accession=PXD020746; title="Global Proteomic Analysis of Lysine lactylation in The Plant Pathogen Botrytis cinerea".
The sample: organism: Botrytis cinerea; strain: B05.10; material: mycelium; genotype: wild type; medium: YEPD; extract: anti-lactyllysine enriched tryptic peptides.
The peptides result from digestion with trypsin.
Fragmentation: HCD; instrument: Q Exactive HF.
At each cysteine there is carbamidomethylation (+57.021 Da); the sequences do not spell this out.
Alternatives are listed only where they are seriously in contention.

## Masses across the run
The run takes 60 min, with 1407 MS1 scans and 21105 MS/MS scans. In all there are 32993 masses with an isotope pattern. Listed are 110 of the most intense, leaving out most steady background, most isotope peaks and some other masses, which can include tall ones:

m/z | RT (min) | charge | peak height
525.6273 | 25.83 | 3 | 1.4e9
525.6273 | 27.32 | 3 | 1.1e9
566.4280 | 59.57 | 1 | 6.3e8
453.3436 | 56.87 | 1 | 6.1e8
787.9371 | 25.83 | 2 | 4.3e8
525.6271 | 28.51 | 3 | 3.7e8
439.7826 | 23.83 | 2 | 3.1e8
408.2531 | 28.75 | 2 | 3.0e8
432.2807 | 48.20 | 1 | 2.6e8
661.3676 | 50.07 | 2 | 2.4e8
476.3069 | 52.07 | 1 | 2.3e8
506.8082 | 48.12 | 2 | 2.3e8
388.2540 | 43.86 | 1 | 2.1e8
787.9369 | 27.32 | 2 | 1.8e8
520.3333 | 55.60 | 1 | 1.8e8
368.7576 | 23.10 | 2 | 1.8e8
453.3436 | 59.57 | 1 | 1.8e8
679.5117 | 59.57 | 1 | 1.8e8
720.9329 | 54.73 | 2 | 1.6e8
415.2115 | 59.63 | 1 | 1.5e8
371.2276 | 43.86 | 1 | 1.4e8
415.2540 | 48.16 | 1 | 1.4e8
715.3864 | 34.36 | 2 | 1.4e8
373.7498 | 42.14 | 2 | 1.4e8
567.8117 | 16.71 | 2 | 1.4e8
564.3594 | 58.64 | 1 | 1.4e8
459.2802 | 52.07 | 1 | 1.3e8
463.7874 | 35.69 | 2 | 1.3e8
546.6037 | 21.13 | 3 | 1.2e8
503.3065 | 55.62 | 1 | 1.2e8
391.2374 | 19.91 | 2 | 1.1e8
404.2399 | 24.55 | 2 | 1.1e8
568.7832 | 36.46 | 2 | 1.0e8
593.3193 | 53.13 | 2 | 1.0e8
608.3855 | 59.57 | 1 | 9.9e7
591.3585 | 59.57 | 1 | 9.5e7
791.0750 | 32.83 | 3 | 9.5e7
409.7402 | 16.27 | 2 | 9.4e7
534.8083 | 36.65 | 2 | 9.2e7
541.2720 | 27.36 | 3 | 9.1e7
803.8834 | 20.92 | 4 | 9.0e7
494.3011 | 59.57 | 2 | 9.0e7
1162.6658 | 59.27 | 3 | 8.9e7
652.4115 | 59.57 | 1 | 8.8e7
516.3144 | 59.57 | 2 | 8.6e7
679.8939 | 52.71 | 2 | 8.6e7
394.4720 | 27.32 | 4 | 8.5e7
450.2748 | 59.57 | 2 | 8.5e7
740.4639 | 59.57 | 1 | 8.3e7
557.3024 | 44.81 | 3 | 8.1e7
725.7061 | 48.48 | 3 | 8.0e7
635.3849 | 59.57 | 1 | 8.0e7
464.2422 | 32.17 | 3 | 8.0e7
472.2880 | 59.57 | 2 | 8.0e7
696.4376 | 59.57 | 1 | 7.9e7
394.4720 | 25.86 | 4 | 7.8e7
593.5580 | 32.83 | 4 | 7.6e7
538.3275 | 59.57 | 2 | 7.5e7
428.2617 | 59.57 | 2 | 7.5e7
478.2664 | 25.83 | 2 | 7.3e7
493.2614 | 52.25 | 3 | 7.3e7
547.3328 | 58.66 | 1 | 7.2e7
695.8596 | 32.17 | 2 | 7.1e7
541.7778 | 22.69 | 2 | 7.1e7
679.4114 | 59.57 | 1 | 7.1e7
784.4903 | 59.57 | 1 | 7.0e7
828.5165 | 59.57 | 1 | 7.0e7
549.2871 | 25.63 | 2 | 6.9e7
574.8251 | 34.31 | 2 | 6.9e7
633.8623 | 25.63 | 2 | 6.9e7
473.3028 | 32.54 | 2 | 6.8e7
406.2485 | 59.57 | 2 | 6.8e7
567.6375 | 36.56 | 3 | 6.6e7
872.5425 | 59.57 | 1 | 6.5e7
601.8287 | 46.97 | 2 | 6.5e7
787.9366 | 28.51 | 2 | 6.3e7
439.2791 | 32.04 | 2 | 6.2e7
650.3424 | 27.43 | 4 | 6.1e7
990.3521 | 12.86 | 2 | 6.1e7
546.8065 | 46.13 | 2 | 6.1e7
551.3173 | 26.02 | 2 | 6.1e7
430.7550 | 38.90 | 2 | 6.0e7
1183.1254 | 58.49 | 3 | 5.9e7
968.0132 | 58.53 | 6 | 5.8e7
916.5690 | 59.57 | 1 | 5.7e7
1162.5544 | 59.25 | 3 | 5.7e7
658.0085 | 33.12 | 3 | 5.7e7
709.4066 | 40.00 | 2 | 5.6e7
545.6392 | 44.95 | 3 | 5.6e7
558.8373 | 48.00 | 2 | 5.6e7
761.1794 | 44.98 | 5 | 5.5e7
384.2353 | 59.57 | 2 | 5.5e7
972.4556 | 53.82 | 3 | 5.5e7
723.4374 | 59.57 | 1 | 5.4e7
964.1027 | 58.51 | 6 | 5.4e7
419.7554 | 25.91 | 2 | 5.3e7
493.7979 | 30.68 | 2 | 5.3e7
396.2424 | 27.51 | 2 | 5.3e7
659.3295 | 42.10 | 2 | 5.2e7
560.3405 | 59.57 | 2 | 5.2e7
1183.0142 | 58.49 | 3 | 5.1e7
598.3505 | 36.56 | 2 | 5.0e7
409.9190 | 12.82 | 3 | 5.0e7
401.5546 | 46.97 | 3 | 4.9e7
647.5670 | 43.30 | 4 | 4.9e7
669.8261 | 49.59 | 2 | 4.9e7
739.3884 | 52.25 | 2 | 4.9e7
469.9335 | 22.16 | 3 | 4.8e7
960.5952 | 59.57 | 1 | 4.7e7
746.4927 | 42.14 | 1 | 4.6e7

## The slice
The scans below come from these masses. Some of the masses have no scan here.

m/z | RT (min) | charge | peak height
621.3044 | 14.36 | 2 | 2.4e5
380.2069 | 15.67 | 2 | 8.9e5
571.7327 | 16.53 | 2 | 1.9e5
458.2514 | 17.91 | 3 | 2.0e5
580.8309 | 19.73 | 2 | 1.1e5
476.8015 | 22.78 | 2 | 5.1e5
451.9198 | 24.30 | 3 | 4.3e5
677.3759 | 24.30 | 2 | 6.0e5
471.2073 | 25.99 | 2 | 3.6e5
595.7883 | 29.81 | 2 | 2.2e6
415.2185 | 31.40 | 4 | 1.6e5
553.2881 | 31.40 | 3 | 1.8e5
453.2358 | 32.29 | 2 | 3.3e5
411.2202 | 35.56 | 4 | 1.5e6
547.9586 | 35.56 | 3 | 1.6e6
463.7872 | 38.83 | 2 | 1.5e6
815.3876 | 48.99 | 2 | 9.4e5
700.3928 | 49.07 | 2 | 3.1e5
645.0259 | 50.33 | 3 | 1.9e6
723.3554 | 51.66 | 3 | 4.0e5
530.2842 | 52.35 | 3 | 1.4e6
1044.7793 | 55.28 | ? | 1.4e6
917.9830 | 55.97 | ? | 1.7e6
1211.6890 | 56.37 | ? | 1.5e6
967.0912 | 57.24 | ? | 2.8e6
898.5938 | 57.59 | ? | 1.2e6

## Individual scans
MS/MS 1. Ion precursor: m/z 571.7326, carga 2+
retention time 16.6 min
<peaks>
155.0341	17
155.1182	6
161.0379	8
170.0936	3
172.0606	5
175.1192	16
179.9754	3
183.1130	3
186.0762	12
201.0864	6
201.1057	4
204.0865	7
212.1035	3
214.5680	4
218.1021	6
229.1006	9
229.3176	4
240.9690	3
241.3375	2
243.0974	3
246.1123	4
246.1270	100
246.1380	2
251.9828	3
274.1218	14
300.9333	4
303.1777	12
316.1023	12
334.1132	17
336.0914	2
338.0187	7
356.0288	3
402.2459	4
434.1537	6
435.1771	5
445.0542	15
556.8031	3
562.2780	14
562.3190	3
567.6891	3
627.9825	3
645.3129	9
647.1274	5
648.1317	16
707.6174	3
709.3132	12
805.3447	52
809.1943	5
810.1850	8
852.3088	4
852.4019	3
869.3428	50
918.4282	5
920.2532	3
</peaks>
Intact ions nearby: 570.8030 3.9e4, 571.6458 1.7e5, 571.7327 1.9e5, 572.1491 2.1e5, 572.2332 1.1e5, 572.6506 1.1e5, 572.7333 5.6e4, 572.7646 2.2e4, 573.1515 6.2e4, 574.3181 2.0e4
Peaks accounted for: y1 +R = 175.1192 | y2 +Q = 303.1777 | y3 +V = 402.2459 | y4 +C = 562.2780 | y5 +M(ox) = 709.3132 | y6 +C = 869.3428 | y6²⁺ = 435.1771 | b2 +CI = 274.1218 | b3 +C = 434.1537 | y5-CH4SO = 645.3129 | y6-CH4SO = 805.3447 | y6-NH3 = 852.3088 | y7-CH4SO = 918.4282 | a2 = 246.1270
Proposed peptides:
- CICM(ox)CVQR | confident

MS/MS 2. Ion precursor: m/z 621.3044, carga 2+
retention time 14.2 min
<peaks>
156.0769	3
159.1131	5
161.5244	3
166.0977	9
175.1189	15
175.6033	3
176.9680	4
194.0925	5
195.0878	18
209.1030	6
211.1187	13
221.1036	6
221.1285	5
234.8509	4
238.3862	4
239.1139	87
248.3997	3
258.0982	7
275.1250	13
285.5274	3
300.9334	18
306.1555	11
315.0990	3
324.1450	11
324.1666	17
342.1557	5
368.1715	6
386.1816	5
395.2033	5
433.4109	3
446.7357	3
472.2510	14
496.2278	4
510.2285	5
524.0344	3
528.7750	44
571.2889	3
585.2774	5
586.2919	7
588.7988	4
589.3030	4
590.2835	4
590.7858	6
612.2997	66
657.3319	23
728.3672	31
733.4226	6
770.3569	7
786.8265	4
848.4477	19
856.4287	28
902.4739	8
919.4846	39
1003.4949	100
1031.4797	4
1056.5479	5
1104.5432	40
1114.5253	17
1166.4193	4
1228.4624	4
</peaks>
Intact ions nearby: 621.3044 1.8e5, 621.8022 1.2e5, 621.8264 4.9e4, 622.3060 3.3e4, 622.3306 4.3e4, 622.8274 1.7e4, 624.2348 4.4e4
Peaks accounted for: y1 +R = 175.1189 | y4 +PAE = 472.2510 | y5 +N = 586.2919 | y6 +A = 657.3319 | y7 +A = 728.3672 | y8 +Q = 856.4287 | y9 +F = 1003.4949 | y10 +T = 1104.5432 | b2 +HT = 239.1139 | b3 +F = 386.1816 | b5 +QA = 585.2774 | b7 +AN = 770.3569 | b2-H2O = 221.1036 | b3-H2O = 368.1715 | b4-H2O = 496.2278 | a2 = 211.1187 | parent-H2O²⁺ = 612.2997
Proposed peptides:
- HTFQAANPAER | confident

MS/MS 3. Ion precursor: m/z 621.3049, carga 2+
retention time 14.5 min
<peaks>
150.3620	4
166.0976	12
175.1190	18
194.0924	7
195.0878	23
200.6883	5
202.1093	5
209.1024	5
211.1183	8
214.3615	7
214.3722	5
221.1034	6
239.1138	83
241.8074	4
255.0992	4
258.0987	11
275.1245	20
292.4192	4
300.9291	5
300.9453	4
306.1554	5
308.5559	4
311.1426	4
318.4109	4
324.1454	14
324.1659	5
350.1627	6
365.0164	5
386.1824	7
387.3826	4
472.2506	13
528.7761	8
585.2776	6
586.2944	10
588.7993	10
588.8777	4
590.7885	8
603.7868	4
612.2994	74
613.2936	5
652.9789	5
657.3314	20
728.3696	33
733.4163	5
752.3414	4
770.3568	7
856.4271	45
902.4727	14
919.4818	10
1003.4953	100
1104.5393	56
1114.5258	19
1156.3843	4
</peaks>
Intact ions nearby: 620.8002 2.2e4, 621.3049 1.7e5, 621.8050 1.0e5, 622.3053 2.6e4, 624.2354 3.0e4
Same precursor as scan 2 and at about the same time. The peaks in common include scan 2's y1, y4, y5, y6, y7, y8, y9 and y10.
Peaks accounted for: y1 +R = 175.1190 | y4 +PAE = 472.2506 | y5 +N = 586.2944 | y6 +A = 657.3314 | y7 +A = 728.3696 | y8 +Q = 856.4271 | y9 +F = 1003.4953 | y10 +T = 1104.5393 | b2 +HT = 239.1138 | b3 +F = 386.1824 | b5 +QA = 585.2776 | b7 +AN = 770.3568 | b2-H2O = 221.1034 | b7-H2O = 752.3414 | a2 = 211.1183 | parent-H2O²⁺ = 612.2994
Proposed peptides:
- HTFQAANPAER | confident

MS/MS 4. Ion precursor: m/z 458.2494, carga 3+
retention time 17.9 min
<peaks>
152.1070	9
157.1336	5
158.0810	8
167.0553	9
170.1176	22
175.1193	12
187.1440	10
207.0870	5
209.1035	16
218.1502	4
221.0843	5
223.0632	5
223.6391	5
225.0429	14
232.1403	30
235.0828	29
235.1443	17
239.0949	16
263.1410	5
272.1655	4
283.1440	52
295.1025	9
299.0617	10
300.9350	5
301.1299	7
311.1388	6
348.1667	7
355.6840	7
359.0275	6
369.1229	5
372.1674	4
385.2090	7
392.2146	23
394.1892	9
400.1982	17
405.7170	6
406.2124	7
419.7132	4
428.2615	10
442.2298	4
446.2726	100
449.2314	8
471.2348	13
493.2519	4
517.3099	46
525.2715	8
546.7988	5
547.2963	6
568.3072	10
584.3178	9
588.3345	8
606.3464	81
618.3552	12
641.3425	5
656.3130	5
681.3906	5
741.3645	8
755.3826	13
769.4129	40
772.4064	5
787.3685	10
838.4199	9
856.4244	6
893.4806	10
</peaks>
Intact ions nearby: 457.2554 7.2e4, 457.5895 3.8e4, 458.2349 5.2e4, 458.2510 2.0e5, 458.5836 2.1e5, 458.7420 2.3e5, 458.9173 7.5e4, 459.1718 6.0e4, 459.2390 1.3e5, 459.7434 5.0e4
Peaks accounted for: y1 +R = 175.1193 | y2 +G = 232.1403 | y3 +K(hib) = 446.2726 | y3²⁺ = 223.6391 | y4 +A = 517.3099 | y5 +T = 618.3552 | b2 +VY = 263.1410 | b3 +H = 400.1982 | b4 +A = 471.2348 | b5 +L = 584.3178 | b6 +G = 641.3425 | b7 +N = 755.3826 | b8 +T = 856.4244 | y3-H2O = 428.2615 | y10-H2O²⁺ = 546.7988 | y10-NH3²⁺ = 547.2963 | b8-H2O = 838.4199 | b8-H2O²⁺ = 419.7132 | a2 = 235.1443 | int. YHA = 372.1674
Proposed peptides:
- VYHALGNTAK(hib)GR | probable

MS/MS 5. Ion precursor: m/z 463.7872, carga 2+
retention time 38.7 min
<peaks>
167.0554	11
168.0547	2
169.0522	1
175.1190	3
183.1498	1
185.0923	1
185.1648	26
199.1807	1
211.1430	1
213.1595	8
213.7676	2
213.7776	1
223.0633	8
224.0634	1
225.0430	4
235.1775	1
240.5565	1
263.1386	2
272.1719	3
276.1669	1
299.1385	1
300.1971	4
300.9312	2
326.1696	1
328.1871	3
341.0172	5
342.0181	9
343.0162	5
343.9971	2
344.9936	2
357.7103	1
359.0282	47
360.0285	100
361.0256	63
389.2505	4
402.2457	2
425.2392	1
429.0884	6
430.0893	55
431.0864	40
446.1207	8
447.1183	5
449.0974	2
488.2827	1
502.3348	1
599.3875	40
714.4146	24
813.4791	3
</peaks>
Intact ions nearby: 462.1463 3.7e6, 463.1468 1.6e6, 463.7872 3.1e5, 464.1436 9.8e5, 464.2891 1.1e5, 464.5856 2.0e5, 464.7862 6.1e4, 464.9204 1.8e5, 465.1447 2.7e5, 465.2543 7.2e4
Peaks accounted for: y1 +R = 175.1190 | y2 +T = 276.1669 | y3 +I = 389.2505 | y4 +L = 502.3348 | y5 +P = 599.3875 | y5²⁺ = 300.1971 | y6 +D = 714.4146 | y6²⁺ = 357.7103 | y7 +V = 813.4791 | b2 +LV = 213.1595 | b3 +D = 328.1871 | b4 +P = 425.2392 | a2 = 185.1648 | int. DPL = 326.1696
Proposed peptides:
- LVDPLITR | confident

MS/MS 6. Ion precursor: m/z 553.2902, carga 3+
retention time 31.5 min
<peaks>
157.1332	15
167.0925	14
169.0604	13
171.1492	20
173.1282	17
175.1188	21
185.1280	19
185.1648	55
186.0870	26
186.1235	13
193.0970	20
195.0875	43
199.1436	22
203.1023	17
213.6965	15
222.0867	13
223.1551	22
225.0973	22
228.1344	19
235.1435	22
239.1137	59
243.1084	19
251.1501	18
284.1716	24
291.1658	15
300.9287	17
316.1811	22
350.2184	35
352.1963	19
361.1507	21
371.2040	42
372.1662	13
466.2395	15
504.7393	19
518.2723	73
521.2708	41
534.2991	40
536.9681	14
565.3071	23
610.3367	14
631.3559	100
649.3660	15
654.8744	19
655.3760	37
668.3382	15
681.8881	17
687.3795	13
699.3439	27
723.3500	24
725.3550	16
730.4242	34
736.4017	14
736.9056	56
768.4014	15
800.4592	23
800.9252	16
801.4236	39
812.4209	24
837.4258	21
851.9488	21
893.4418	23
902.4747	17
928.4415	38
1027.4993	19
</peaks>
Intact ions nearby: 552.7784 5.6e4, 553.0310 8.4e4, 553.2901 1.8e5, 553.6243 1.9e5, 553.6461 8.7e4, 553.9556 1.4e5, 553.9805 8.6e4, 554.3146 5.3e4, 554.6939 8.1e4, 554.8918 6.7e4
Peaks accounted for: y2 +HK = 284.1716 | y3 +S = 371.2040 | y4 +F = 518.2723 | y5 +L = 631.3559 | y5²⁺ = 316.1811 | y6 +V = 730.4242 | y12²⁺ = 723.3500 | b3 +LVH = 350.2184 | b5 +IM(ox) = 610.3367 | b7 +TG = 768.4014 | b8 +C = 928.4415 | b9 +V = 1027.4993 | a2 = 185.1648 | int. FSH = 372.1662
Proposed peptides:
- LVHIM(ox)TGCVLFSHK | confident

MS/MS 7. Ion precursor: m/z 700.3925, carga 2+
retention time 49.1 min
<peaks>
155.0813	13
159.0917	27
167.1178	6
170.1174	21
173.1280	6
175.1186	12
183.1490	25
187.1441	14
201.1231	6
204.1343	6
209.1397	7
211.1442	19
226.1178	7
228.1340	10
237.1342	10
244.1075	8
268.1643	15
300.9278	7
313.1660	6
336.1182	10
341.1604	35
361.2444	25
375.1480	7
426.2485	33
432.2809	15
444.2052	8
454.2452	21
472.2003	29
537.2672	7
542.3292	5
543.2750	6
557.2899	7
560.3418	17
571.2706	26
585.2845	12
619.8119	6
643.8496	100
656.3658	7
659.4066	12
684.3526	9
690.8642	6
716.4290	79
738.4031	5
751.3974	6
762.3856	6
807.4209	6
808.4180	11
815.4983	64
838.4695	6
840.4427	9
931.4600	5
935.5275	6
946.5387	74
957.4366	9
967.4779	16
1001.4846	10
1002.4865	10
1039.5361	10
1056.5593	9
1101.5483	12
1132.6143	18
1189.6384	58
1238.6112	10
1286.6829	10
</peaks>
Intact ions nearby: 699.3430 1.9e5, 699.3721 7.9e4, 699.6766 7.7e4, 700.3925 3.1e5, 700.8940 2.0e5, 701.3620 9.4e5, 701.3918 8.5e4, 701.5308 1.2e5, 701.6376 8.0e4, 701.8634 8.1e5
Peaks accounted for: y2 +K(hib)K = 361.2444 | y3 +A = 432.2809 | y4 +Q = 560.3418 | y5 +V = 659.4066 | y6 +G = 716.4290 | y7 +V = 815.4983 | y8 +M = 946.5387 | y9 +W = 1132.6143 | y10 +G = 1189.6384 | y11 +P = 1286.6829 | y11²⁺ = 643.8496 | b2 +LP = 211.1442 | b3 +G = 268.1643 | b4 +W = 454.2452 | b5 +M = 585.2845 | b6 +V = 684.3526 | b8 +GV = 840.4427 | b10 +QA = 1039.5361 | y4-H2O = 542.3292 | a2 = 183.1490 | a4 = 426.2485 | a5 = 557.2899 | int. PG = 155.0813 | int. VQ = 228.1340 | int. GW = 244.1075 | int. PGW = 341.1604 | int. GWM = 375.1480 | int. PGWM = 472.2003 | int. PGWMV = 571.2706 | imm W = 159.0917
Proposed peptides:
- LPGWMVGVQAK(hib)K | likely
- LPGWMVGVQAKK(hib) | unlikely
The site of the modification is ambiguous.

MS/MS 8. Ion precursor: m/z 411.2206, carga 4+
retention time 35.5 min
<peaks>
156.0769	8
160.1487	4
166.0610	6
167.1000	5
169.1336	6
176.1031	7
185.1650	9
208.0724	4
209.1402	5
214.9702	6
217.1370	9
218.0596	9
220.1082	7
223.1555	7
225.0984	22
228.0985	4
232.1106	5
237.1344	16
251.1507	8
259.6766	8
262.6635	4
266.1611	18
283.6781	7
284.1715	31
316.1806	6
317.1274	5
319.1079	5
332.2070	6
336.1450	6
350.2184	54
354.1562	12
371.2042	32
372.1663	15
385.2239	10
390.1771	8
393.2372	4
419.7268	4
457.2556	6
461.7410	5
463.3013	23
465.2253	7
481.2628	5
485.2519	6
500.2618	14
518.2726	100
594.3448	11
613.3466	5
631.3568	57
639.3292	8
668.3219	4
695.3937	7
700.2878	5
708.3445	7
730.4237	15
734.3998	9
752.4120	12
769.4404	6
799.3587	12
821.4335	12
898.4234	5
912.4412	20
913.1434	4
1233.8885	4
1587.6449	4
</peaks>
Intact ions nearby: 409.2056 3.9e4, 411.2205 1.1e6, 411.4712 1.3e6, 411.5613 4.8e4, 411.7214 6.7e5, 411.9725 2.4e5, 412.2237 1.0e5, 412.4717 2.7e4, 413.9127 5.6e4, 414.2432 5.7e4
Against scan 6, this peptide measures about 16.00 Da lighter. Recurring here: that scan's b3, y2, y3, y4, y5, y5²⁺ and y6. Shifted by that mass: that scan's b5 to 594.3448, b7 to 752.4120, b8 to 912.4412.
Peaks accounted for: y2 +HK = 284.1715 | y3 +S = 371.2042 | y4 +F = 518.2726 | y5 +L = 631.3568 | y5²⁺ = 316.1806 | y6 +V = 730.4237 | b3 +LVH = 350.2184 | b4 +I = 463.3013 | b5 +M = 594.3448 | b6 +T = 695.3937 | b7 +G = 752.4120 | b8 +C = 912.4412 | y2-H2O = 266.1611 | y4-H2O = 500.2618 | y5-H2O = 613.3466 | b3-H2O = 332.2070 | b7-H2O = 734.3998 | a2 = 185.1650 | parent²⁺ = 821.4335 | int. VH-CO = 209.1402 | int. GC = 218.0596 | int. HI-CO = 223.1555 | int. SH = 225.0984 | int. VH = 237.1344 | int. HI = 251.1507 | int. GCV = 317.1274 | int. TGC = 319.1079 | int. FSH-H2O = 354.1562 | int. FSH = 372.1663 | int. VHIM = 481.2628 | int. LFSH = 485.2519
Proposed peptides:
- LVHIMTGCVLFSHK | confident

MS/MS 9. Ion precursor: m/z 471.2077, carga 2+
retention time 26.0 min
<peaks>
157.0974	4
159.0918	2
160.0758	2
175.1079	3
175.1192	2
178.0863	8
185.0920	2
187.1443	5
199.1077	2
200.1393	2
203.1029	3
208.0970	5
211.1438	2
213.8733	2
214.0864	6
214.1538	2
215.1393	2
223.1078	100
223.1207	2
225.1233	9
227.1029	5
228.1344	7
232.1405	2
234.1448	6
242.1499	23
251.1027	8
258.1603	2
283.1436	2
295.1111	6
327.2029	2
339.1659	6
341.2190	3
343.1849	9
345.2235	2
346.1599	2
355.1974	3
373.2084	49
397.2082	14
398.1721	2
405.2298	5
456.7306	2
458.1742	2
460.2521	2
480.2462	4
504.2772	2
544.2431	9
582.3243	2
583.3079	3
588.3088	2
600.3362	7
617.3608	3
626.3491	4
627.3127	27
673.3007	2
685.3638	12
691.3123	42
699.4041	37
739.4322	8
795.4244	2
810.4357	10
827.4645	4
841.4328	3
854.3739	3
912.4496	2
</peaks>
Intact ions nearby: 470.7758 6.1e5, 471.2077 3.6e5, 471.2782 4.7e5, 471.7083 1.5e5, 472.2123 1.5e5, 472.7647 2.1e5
Peaks accounted for: y2 +SK = 234.1448 | y3 +Y = 397.2082 | y4 +M(ox) = 544.2431 | y5 +F = 691.3123 | y5²⁺ = 346.1599 | y6 +Y = 854.3739 | b2 +SY = 251.1027 | b3 +F = 398.1721 | y4-CH4SO = 480.2462 | y5-CH4SO = 627.3127 | y5-H2O = 673.3007 | a2 = 223.1078 | int. YFM(ox) = 458.1742
Proposed peptides:
- SYFM(ox)YSK | confident

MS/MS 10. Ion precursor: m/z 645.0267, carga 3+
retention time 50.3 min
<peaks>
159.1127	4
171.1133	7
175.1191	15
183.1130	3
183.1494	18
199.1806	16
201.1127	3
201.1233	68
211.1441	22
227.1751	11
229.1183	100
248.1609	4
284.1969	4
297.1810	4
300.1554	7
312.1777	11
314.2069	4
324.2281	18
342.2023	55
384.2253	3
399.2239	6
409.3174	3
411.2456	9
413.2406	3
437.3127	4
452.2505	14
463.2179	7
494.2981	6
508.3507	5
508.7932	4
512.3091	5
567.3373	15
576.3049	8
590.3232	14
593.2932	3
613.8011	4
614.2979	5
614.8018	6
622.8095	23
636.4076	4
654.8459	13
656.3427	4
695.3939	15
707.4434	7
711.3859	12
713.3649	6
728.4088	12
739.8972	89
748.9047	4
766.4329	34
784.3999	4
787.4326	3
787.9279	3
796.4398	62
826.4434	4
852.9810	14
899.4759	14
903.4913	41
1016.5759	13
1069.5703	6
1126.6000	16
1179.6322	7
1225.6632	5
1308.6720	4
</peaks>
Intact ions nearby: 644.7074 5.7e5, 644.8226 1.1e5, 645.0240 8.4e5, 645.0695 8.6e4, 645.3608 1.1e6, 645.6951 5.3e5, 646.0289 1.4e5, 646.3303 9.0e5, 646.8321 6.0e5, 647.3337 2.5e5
Peaks accounted for: y1 +R = 175.1191 | y2 +H = 312.1777 | y3 +V = 411.2456 | y5 +GV = 567.3373 | y6 +Q = 695.3939 | y7 +A = 766.4329 | y8 +H = 903.4913 | y8²⁺ = 452.2505 | y9 +L = 1016.5759 | y9²⁺ = 508.7932 | y10 +Y = 1179.6322 | y10²⁺ = 590.3232 | y11 +E = 1308.6720 | y11²⁺ = 654.8459 | y12²⁺ +I = 711.3859 | y13²⁺ +G = 739.8972 | y14²⁺ +L = 796.4398 | y15²⁺ +I = 852.9810 | b2 +DL = 229.1183 | b3 +I = 342.2023 | b5 +LG = 512.3091 | y14-H2O²⁺ = 787.4326 | y14-NH3²⁺ = 787.9279 | b5-H2O = 494.2981 | a2 = 201.1233 | a3 = 314.2069 | int. LG = 171.1133 | int. LI-CO = 199.1806 | int. LI = 227.1751 | int. ILG = 284.1969 | int. GIE = 300.1554 | int. QGVV = 384.2253 | int. LGIE = 413.2406 | int. GIEY = 463.2179
Proposed peptides:
- DLILGIEYLHAQGVVHR | confident

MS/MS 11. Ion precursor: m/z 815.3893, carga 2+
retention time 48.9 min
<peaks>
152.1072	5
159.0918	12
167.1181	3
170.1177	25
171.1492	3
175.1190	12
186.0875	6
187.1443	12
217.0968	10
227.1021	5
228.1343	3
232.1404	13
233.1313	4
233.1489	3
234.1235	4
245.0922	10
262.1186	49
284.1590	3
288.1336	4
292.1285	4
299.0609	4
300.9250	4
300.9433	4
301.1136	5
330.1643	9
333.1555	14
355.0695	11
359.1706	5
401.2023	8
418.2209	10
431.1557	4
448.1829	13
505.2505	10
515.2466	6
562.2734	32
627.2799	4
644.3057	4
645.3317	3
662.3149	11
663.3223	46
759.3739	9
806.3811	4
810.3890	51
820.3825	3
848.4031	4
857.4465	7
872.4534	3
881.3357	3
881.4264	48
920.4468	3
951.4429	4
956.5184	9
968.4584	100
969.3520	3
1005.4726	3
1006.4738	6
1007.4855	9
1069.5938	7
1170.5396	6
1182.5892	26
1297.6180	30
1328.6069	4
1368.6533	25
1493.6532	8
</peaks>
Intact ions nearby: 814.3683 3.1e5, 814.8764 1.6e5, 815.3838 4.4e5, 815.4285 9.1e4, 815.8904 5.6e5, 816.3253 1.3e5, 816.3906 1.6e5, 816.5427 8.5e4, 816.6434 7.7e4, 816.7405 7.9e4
Peaks accounted for: y1 +R = 175.1190 | y2 +G = 232.1404 | y3 +W = 418.2209 | y4 +S = 505.2505 | y5 +G = 562.2734 | y6 +T = 663.3223 | y7 +F = 810.3890 | y8 +A = 881.4264 | y9 +S = 968.4584 | y10 +K(hib) = 1182.5892 | y11 +D = 1297.6180 | y12 +A = 1368.6533 | b2 +FN = 262.1186 | b3 +A = 333.1555 | b4 +D = 448.1829 | b5 +K(hib) = 662.3149 | b7 +SA = 820.3825 | b2-NH3 = 245.0922 | b4-NH3 = 431.1557 | b5-H2O = 644.3057 | a2 = 234.1235 | parent-H2O²⁺ = 806.3811 | int. NA = 186.0875 | int. NAD = 301.1136 | int. DK(hib) = 330.1643 | int. ADK(hib) = 401.2023 | int. NADK(hib) = 515.2466 | imm W = 159.0918
Proposed peptides:
- FNADK(hib)SAFTGSWGR | probable

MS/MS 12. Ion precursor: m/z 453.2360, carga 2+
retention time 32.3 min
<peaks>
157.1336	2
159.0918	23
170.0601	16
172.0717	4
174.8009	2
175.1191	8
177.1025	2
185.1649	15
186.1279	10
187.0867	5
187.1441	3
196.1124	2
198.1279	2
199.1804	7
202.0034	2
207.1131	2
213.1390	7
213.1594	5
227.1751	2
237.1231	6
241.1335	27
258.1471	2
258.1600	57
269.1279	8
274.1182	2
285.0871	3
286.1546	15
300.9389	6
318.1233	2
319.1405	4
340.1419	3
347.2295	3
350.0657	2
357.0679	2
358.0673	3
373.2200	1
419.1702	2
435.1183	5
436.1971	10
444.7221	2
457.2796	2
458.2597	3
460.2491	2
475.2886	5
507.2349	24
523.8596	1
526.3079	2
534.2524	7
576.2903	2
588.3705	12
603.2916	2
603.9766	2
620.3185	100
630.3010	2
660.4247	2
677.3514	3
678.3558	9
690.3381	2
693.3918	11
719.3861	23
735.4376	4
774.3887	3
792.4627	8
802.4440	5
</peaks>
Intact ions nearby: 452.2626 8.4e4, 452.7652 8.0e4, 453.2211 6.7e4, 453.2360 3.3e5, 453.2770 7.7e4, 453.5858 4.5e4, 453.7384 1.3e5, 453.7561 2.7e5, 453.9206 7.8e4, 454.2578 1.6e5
Peaks accounted for: y1 +R = 175.1191 | y3 +TC = 436.1971 | y4 +A = 507.2349 | y5 +L = 620.3185 | y6 +V = 719.3861 | b2 +WV = 286.1546 | y2-NH3 = 318.1233 | y3-NH3 = 419.1702 | y5-NH3 = 603.2916 | a2 = 258.1600 | parent-NH3²⁺ = 444.7221 | int. VL-CO = 185.1649 | int. VL = 213.1594 | imm W = 159.0918
Proposed peptides:
- WVLATCR | confident

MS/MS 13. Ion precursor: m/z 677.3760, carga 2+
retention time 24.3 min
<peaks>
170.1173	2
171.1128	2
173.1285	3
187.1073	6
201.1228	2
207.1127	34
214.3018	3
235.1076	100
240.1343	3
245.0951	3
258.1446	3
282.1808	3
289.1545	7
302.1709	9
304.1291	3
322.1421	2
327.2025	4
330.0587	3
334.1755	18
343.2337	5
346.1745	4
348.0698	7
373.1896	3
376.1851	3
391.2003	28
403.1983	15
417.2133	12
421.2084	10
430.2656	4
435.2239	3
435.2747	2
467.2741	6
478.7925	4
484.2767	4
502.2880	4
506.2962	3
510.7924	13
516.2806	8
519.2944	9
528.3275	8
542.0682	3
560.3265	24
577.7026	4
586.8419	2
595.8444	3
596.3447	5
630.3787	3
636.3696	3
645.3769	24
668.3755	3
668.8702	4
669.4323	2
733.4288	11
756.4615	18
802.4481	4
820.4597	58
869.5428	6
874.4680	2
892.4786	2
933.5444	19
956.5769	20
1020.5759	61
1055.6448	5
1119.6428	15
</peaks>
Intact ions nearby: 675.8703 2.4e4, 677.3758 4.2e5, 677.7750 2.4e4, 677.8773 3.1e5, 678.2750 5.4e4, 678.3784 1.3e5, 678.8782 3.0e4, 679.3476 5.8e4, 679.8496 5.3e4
Peaks accounted for: y3 +PM(ox)K = 391.2003 | y4 +K = 519.2944 | y5 +K(hib) = 733.4288 | y6 +S = 820.4597 | y7 +I = 933.5444 | y7²⁺ = 467.2741 | y8 +S = 1020.5759 | y8²⁺ = 510.7924 | y9 +V = 1119.6428 | y9²⁺ = 560.3265 | y10²⁺ +A = 595.8444 | b2 +YA = 235.1076 | b3 +V = 334.1755 | b4 +S = 421.2084 | y3-CH4SO = 327.2025 | y3-H2O = 373.1896 | y5-CH4SO = 669.4323 | y6-CH4SO = 756.4615 | y6-H2O = 802.4481 | y7-CH4SO = 869.5428 | y7-CH4SO²⁺ = 435.2747 | y8-CH4SO = 956.5769 | y8-CH4SO²⁺ = 478.7925 | y9-CH4SO = 1055.6448 | y9-CH4SO²⁺ = 528.3275 | y10-H2O²⁺ = 586.8419 | b4-H2O = 403.1983 | b5-H2O = 516.2806 | a2 = 207.1127 | parent-CH4SO²⁺ = 645.3769 | parent-H2O²⁺ = 668.3755 | int. AV = 171.1128 | int. SI-CO = 173.1285 | int. VS = 187.1073 | int. SI = 201.1228 | int. AVS-H2O = 240.1343 | int. PM(ox) = 245.0951 | int. AVS = 258.1446 | int. SK(hib) = 302.1709 | int. K(hib)K = 343.2337 | int. SK(hib)K = 430.2656 | int. SISK(hib) = 502.2880 | y10²⁺ isotope = 596.3447
Proposed peptides:
- YAVSISK(hib)KPM(ox)K | probable

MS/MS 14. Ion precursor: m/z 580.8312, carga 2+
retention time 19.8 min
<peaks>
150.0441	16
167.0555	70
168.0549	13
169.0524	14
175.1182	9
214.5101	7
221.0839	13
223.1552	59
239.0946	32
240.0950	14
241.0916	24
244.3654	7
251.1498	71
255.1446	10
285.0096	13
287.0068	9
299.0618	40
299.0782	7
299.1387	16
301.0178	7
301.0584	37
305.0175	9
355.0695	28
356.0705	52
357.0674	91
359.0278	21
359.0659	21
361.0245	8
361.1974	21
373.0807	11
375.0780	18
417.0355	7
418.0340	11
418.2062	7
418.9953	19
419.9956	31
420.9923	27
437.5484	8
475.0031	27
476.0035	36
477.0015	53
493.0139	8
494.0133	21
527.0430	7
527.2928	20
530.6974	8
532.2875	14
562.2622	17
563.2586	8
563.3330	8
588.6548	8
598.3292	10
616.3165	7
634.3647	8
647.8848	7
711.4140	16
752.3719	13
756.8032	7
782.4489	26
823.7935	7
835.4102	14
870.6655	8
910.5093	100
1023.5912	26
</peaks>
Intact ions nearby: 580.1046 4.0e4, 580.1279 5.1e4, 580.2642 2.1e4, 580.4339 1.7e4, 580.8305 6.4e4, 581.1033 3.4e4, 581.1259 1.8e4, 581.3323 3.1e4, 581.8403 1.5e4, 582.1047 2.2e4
Peaks accounted for: y1 +R = 175.1182 | y5 = 527.2928 | y6 +A = 598.3292 | y7 +L = 711.4140 | y8 +A = 782.4489 | y9 +Q = 910.5093 | y10 +L = 1023.5912 | b2 +HL = 251.1498 | b5 +QAL = 563.3330 | b6 +A = 634.3647 | y2-NH3 = 255.1446 | b3-H2O = 361.1974 | a2 = 223.1552
Proposed peptides:
- HLQALAPASPR | confident

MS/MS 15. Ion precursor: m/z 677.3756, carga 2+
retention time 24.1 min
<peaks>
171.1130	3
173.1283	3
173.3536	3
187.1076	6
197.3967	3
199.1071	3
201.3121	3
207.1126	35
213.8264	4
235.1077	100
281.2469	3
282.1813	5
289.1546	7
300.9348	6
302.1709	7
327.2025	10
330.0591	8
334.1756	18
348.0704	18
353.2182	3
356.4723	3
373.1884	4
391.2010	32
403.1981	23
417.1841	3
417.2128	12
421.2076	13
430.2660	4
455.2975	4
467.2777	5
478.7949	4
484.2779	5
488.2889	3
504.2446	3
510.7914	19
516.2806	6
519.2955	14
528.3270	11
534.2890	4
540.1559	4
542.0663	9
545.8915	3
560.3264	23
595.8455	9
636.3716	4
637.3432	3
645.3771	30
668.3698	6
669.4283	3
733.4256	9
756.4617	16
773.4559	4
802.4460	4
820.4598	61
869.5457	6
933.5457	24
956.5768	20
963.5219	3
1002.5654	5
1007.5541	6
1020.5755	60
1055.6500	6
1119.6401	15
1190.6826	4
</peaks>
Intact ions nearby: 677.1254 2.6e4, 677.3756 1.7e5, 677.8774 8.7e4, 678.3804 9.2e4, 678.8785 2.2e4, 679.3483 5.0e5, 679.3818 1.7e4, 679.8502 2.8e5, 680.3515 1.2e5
Same precursor as scan 13 and at about the same time. Shared peaks include that scan's y6, y7, y7²⁺, y8, y8²⁺, y9, y9²⁺ and y10²⁺.
Peaks accounted for: y3 +PM(ox)K = 391.2010 | y4 +K = 519.2955 | y5 +K(hib) = 733.4256 | y6 +S = 820.4598 | y7 +I = 933.5457 | y7²⁺ = 467.2777 | y8 +S = 1020.5755 | y8²⁺ = 510.7914 | y9 +V = 1119.6401 | y9²⁺ = 560.3264 | y10 +A = 1190.6826 | y10²⁺ = 595.8455 | b2 +YA = 235.1077 | b3 +V = 334.1756 | b4 +S = 421.2076 | b5 +I = 534.2890 | y3-CH4SO = 327.2025 | y3-H2O = 373.1884 | y4-CH4SO = 455.2975 | y5-CH4SO = 669.4283 | y6-CH4SO = 756.4617 | y6-H2O = 802.4460 | y7-CH4SO = 869.5457 | y8-CH4SO = 956.5768 | y8-H2O = 1002.5654 | y8-CH4SO²⁺ = 478.7949 | y9-CH4SO = 1055.6500 | y9-CH4SO²⁺ = 528.3270 | b4-H2O = 403.1981 | b5-H2O = 516.2806 | a2 = 207.1126 | parent-CH4SO²⁺ = 645.3771 | parent-H2O²⁺ = 668.3698 | int. AV = 171.1130 | int. VS = 187.1076 | int. SK(hib) = 302.1709 | int. SK(hib)K = 430.2660
Proposed peptides:
- YAVSISK(hib)KPM(ox)K | probable

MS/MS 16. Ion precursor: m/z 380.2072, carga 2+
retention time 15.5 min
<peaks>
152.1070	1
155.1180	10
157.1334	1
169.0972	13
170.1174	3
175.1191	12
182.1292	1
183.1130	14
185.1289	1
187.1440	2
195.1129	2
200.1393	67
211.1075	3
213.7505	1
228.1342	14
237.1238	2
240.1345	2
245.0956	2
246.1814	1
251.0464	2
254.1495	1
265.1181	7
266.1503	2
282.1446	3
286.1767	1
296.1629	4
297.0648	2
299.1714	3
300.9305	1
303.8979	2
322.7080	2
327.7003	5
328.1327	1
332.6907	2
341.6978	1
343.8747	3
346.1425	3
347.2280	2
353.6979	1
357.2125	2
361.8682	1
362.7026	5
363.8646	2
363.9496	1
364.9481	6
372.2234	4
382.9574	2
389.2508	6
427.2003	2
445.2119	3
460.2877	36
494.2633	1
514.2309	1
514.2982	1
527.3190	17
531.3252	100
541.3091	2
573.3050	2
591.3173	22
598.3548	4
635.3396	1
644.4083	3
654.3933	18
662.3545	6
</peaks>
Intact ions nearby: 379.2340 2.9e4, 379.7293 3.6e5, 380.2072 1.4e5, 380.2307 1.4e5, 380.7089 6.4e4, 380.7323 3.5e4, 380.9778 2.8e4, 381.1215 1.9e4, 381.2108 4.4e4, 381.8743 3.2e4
Peaks accounted for: y2 +VK = 246.1814 | y3 +T = 347.2280 | y4 +M(ox) = 494.2633 | y5 +P = 591.3173 | y5²⁺ = 296.1629 | y6 +A = 662.3545 | b2 +PA = 169.0972 | b3 +P = 266.1503 | b5 +M(ox)T = 514.2309 | y5-CH4SO = 527.3190 | y5-H2O = 573.3050 | y6-CH4SO = 598.3548
Proposed peptides:
- PAPM(ox)TVK | likely

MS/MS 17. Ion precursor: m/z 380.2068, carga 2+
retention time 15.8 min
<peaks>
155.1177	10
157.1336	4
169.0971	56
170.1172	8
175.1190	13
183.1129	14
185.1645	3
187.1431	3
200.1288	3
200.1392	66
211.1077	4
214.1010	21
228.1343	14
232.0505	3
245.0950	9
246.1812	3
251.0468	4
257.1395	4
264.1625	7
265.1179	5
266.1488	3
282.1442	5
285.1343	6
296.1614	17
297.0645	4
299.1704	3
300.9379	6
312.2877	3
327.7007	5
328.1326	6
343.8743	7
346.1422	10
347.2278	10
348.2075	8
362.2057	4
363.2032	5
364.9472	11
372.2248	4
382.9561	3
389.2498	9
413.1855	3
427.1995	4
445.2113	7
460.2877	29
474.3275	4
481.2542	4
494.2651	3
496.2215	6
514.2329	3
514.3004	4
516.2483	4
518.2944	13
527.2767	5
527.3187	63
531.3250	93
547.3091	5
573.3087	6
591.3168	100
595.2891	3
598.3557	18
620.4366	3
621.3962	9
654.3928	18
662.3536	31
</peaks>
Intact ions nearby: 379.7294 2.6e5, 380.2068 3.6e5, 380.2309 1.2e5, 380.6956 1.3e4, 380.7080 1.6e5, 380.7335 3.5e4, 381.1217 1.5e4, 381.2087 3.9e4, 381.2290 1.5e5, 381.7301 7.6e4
Peaks accounted for: y2 +VK = 246.1812 | y3 +T = 347.2278 | y4 +M(ox) = 494.2651 | y5 +P = 591.3168 | y5²⁺ = 296.1614 | y6 +A = 662.3536 | b2 +PA = 169.0971 | b3 +P = 266.1488 | b4 +M(ox) = 413.1855 | b5 +T = 514.2329 | y5-CH4SO = 527.3187 | y5-H2O = 573.3087 | y5-CH4SO²⁺ = 264.1625 | y6-CH4SO = 598.3557 | b5-H2O = 496.2215 | b6-H2O = 595.2891 | parent-CH4SO²⁺ = 348.2075 | int. PM(ox)T-H2O = 328.1326 | int. PM(ox)T = 346.1422 | int. PM(ox)TV = 445.2113
Proposed peptides:
- PAPM(ox)TVK | confident

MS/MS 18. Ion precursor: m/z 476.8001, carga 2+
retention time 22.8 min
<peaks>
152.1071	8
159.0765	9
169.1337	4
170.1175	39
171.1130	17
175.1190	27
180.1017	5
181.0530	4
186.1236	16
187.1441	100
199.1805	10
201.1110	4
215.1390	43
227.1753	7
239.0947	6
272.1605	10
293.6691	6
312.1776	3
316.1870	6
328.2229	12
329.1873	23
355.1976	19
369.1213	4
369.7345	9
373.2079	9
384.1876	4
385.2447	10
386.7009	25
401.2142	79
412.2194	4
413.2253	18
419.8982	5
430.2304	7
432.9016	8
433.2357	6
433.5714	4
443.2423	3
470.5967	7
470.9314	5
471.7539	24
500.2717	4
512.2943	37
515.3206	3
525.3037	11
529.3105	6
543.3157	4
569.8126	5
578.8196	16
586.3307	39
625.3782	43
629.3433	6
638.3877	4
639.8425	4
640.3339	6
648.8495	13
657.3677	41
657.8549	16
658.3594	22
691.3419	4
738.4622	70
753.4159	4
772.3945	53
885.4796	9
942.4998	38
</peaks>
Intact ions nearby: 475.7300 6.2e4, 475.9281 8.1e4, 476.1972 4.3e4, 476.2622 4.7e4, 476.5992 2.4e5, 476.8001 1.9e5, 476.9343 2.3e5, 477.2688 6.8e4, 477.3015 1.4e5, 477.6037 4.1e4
Peaks accounted for: y1 +R = 175.1190 | y2 +H = 312.1776 | y3 +T = 413.2253 | y4 +V = 512.2943 | y5 +L = 625.3782 | y6 +I = 738.4622 | y6²⁺ = 369.7345 | b2 +TI = 215.1390 | b3 +I = 328.2229 | a2 = 187.1441
Proposed peptides:
- TIILVTHR | confident

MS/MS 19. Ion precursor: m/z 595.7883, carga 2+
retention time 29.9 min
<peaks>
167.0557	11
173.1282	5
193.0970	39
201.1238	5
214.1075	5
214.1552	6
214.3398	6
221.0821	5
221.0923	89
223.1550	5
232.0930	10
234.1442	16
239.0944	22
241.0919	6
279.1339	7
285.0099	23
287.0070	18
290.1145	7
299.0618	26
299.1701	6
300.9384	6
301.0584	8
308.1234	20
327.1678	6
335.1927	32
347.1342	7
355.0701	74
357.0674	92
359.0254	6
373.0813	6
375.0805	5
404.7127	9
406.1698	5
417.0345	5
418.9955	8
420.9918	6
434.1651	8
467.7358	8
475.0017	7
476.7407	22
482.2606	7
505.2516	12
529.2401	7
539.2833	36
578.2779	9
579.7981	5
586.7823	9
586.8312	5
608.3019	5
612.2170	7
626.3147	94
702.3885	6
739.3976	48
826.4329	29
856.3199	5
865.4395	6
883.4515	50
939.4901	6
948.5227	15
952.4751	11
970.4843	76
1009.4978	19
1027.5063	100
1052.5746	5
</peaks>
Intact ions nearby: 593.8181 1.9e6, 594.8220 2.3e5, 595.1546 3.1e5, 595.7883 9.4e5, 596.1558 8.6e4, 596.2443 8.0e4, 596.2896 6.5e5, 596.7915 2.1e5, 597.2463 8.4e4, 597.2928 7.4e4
Peaks accounted for: y2 +SK = 234.1442 | y3 +T = 335.1927 | y4 +F = 482.2606 | y5 +G = 539.2833 | y6 +S = 626.3147 | y7 +L = 739.3976 | y8 +S = 826.4329 | y9 +G = 883.4515 | y10 +S = 970.4843 | y11 +G = 1027.5063 | b2 +YG = 221.0923 | b3 +S = 308.1234 | y6-H2O = 608.3019 | y8-H2O²⁺ = 404.7127 | y9-H2O = 865.4395 | y10-H2O = 952.4751 | y10-H2O²⁺ = 476.7407 | y11-H2O = 1009.4978 | y11-H2O²⁺ = 505.2516 | b3-H2O = 290.1145 | b4-H2O = 347.1342 | b5-H2O = 434.1651 | a2 = 193.0970 | parent-H2O²⁺ = 586.7823 | int. SL-CO = 173.1282 | int. SL = 201.1238 | int. SGS = 232.0930
Proposed peptides:
- YGSGSLSGFTSK | confident

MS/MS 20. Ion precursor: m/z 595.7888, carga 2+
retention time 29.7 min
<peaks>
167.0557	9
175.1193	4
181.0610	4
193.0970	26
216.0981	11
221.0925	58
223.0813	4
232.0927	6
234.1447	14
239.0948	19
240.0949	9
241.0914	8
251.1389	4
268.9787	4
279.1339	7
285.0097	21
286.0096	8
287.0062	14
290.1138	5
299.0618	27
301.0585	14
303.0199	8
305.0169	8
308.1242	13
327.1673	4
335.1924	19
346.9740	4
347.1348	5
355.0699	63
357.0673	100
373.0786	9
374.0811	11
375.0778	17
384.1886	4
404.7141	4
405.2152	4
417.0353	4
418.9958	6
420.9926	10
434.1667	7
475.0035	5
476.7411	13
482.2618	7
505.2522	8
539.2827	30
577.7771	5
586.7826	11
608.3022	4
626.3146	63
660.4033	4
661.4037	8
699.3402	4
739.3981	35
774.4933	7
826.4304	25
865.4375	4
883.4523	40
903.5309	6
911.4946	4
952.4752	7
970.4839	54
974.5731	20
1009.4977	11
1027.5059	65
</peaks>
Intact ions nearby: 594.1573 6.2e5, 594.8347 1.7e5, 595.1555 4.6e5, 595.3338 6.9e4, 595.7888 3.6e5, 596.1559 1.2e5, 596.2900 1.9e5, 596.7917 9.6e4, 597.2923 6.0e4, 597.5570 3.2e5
The same precursor as scan 19 and at about the same time. The peaks in common include that scan's y4, y5, y6, y7, y8, y9, y10 and y11.
Peaks accounted for: y2 +SK = 234.1447 | y3 +T = 335.1924 | y4 +F = 482.2618 | y5 +G = 539.2827 | y6 +S = 626.3146 | y7 +L = 739.3981 | y8 +S = 826.4304 | y9 +G = 883.4523 | y10 +S = 970.4839 | y11 +G = 1027.5059 | b2 +YG = 221.0925 | b3 +S = 308.1242 | y6-H2O = 608.3022 | y8-H2O²⁺ = 404.7141 | y9-H2O = 865.4375 | y10-H2O = 952.4752 | y10-H2O²⁺ = 476.7411 | y11-H2O = 1009.4977 | y11-H2O²⁺ = 505.2522 | b3-H2O = 290.1138 | b4-H2O = 347.1348 | b5-H2O = 434.1667 | a2 = 193.0970 | parent-H2O²⁺ = 586.7826 | int. SGS = 232.0927 | int. LSGF = 405.2152
Proposed peptides:
- YGSGSLSGFTSK | confident

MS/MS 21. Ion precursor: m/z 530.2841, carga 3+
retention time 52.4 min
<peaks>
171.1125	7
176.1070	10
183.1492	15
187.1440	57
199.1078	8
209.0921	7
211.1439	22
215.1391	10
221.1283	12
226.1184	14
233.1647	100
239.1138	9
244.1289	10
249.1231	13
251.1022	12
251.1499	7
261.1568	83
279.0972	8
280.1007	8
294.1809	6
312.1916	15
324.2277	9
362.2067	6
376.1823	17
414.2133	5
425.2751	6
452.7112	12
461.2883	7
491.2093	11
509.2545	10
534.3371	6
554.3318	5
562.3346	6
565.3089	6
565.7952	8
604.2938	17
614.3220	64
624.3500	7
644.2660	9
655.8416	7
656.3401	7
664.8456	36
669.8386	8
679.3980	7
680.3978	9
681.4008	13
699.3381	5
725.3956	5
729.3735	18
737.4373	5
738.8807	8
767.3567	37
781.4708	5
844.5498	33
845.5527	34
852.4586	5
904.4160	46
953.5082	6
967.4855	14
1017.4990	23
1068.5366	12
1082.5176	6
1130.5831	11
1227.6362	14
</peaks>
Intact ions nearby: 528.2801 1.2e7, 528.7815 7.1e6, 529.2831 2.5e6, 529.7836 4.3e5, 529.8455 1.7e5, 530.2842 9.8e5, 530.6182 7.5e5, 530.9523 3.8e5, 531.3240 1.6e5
Peaks accounted for: y3 +DNK = 376.1823 | y4 +D = 491.2093 | y5 +L = 604.2938 | y6 +Y = 767.3567 | y7 +H = 904.4160 | y7²⁺ = 452.7112 | y8 +L = 1017.4990 | y8²⁺ = 509.2545 | y9 +L = 1130.5831 | y9²⁺ = 565.7952 | y10 +P = 1227.6362 | y10²⁺ = 614.3220 | b2 +IF = 261.1568 | b3 +T = 362.2067 | b11²⁺ = 664.8456 | y2-NH3 = 244.1289 | y12-H2O²⁺ = 729.3735 | b5-H2O = 554.3318 | b11-H2O²⁺ = 655.8416 | a2 = 233.1647 | int. TP-CO = 171.1125 | int. PL-CO = 183.1492 | int. TP = 199.1078 | int. PL = 211.1439 | int. FT-CO = 221.1283 | int. FT = 249.1231 | int. LH = 251.1499 | int. TPL-H2O = 294.1809 | int. TPL = 312.1916 | int. PLL = 324.2277 | int. LHY = 414.2133 | int. TPLL = 425.2751 | int. PLLH = 461.2883 | int. PLLHY = 624.3500 | int. PLLHYL = 737.4373 | b11-H2O²⁺ isotope = 656.3401
Proposed peptides:
- IFTPLLHYLDDNK | confident

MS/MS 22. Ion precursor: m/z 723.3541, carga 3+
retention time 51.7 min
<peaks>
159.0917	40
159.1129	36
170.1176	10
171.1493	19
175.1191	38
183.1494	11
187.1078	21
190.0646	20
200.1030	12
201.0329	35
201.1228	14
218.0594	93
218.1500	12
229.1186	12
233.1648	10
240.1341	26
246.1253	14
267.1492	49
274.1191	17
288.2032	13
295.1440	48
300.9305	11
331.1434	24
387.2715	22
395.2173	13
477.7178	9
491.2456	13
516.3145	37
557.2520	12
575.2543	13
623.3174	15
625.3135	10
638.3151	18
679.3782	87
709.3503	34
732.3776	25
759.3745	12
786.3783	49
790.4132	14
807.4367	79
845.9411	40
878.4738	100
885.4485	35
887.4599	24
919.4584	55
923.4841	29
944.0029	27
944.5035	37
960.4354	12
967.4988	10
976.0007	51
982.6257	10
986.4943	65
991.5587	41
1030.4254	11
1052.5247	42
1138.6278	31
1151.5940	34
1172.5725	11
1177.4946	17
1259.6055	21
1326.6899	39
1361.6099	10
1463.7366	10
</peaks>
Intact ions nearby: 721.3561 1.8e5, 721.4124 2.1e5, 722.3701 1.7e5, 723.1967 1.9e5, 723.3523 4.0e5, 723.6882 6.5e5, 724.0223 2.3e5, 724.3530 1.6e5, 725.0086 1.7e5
Peaks accounted for: y1 +R = 175.1191 | y2 +L = 288.2032 | y3 +V = 387.2715 | y4 +E = 516.3145 | y5 +Y = 679.3782 | y6 +Q = 807.4367 | y7 +A = 878.4738 | y8 +L = 991.5587 | y9 +F = 1138.6278 | y11 +GM = 1326.6899 | y12 +H = 1463.7366 | y12²⁺ = 732.3776 | y15²⁺ +GGI = 845.9411 | y16²⁺ +M(ox) = 919.4584 | y17²⁺ +L = 976.0007 | b2 +GC = 218.0594 | b3 +L = 331.1434 | b10 = 1030.4254 | b11 +F = 1177.4946 | b13 +LA = 1361.6099 | y6-NH3 = 790.4132 | y6-H2O²⁺ = 395.2173 | y16-CH4SO²⁺ = 887.4599 | y17-CH4SO²⁺ = 944.0029 | a2 = 190.0646 | int. AQ = 200.1030 | int. EV-CO = 201.1228 | int. EV = 229.1186 | y17-CH4SO²⁺ isotope = 944.5035
Proposed peptides:
- GCLM(ox)GGIHGMFLAQYEVLR | confident

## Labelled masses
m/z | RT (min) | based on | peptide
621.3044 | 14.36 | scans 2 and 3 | HTFQAANPAER
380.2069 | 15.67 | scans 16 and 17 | PAPM(ox)TVK
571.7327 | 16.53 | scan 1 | CICM(ox)CVQR
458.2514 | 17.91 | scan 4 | VYHALGNTAK(hib)GR
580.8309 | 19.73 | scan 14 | HLQALAPASPR
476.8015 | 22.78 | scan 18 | TIILVTHR
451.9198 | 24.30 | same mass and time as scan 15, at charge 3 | YAVSISK(hib)KPM(ox)K
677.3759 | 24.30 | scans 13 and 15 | YAVSISK(hib)KPM(ox)K
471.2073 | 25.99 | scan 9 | SYFM(ox)YSK
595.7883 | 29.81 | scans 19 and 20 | YGSGSLSGFTSK
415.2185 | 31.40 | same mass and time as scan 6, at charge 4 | LVHIM(ox)TGCVLFSHK
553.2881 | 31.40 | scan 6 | LVHIM(ox)TGCVLFSHK
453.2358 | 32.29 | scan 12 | WVLATCR
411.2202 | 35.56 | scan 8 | LVHIMTGCVLFSHK
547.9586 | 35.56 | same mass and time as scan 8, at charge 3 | LVHIMTGCVLFSHK
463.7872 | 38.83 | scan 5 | LVDPLITR
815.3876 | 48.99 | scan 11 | FNADK(hib)SAFTGSWGR
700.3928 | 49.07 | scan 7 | LPGWMVGVQAK(hib)K (site uncertain)
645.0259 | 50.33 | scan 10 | DLILGIEYLHAQGVVHR
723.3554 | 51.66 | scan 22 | GCLM(ox)GGIHGMFLAQYEVLR
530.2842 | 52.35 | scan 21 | IFTPLLHYLDDNK
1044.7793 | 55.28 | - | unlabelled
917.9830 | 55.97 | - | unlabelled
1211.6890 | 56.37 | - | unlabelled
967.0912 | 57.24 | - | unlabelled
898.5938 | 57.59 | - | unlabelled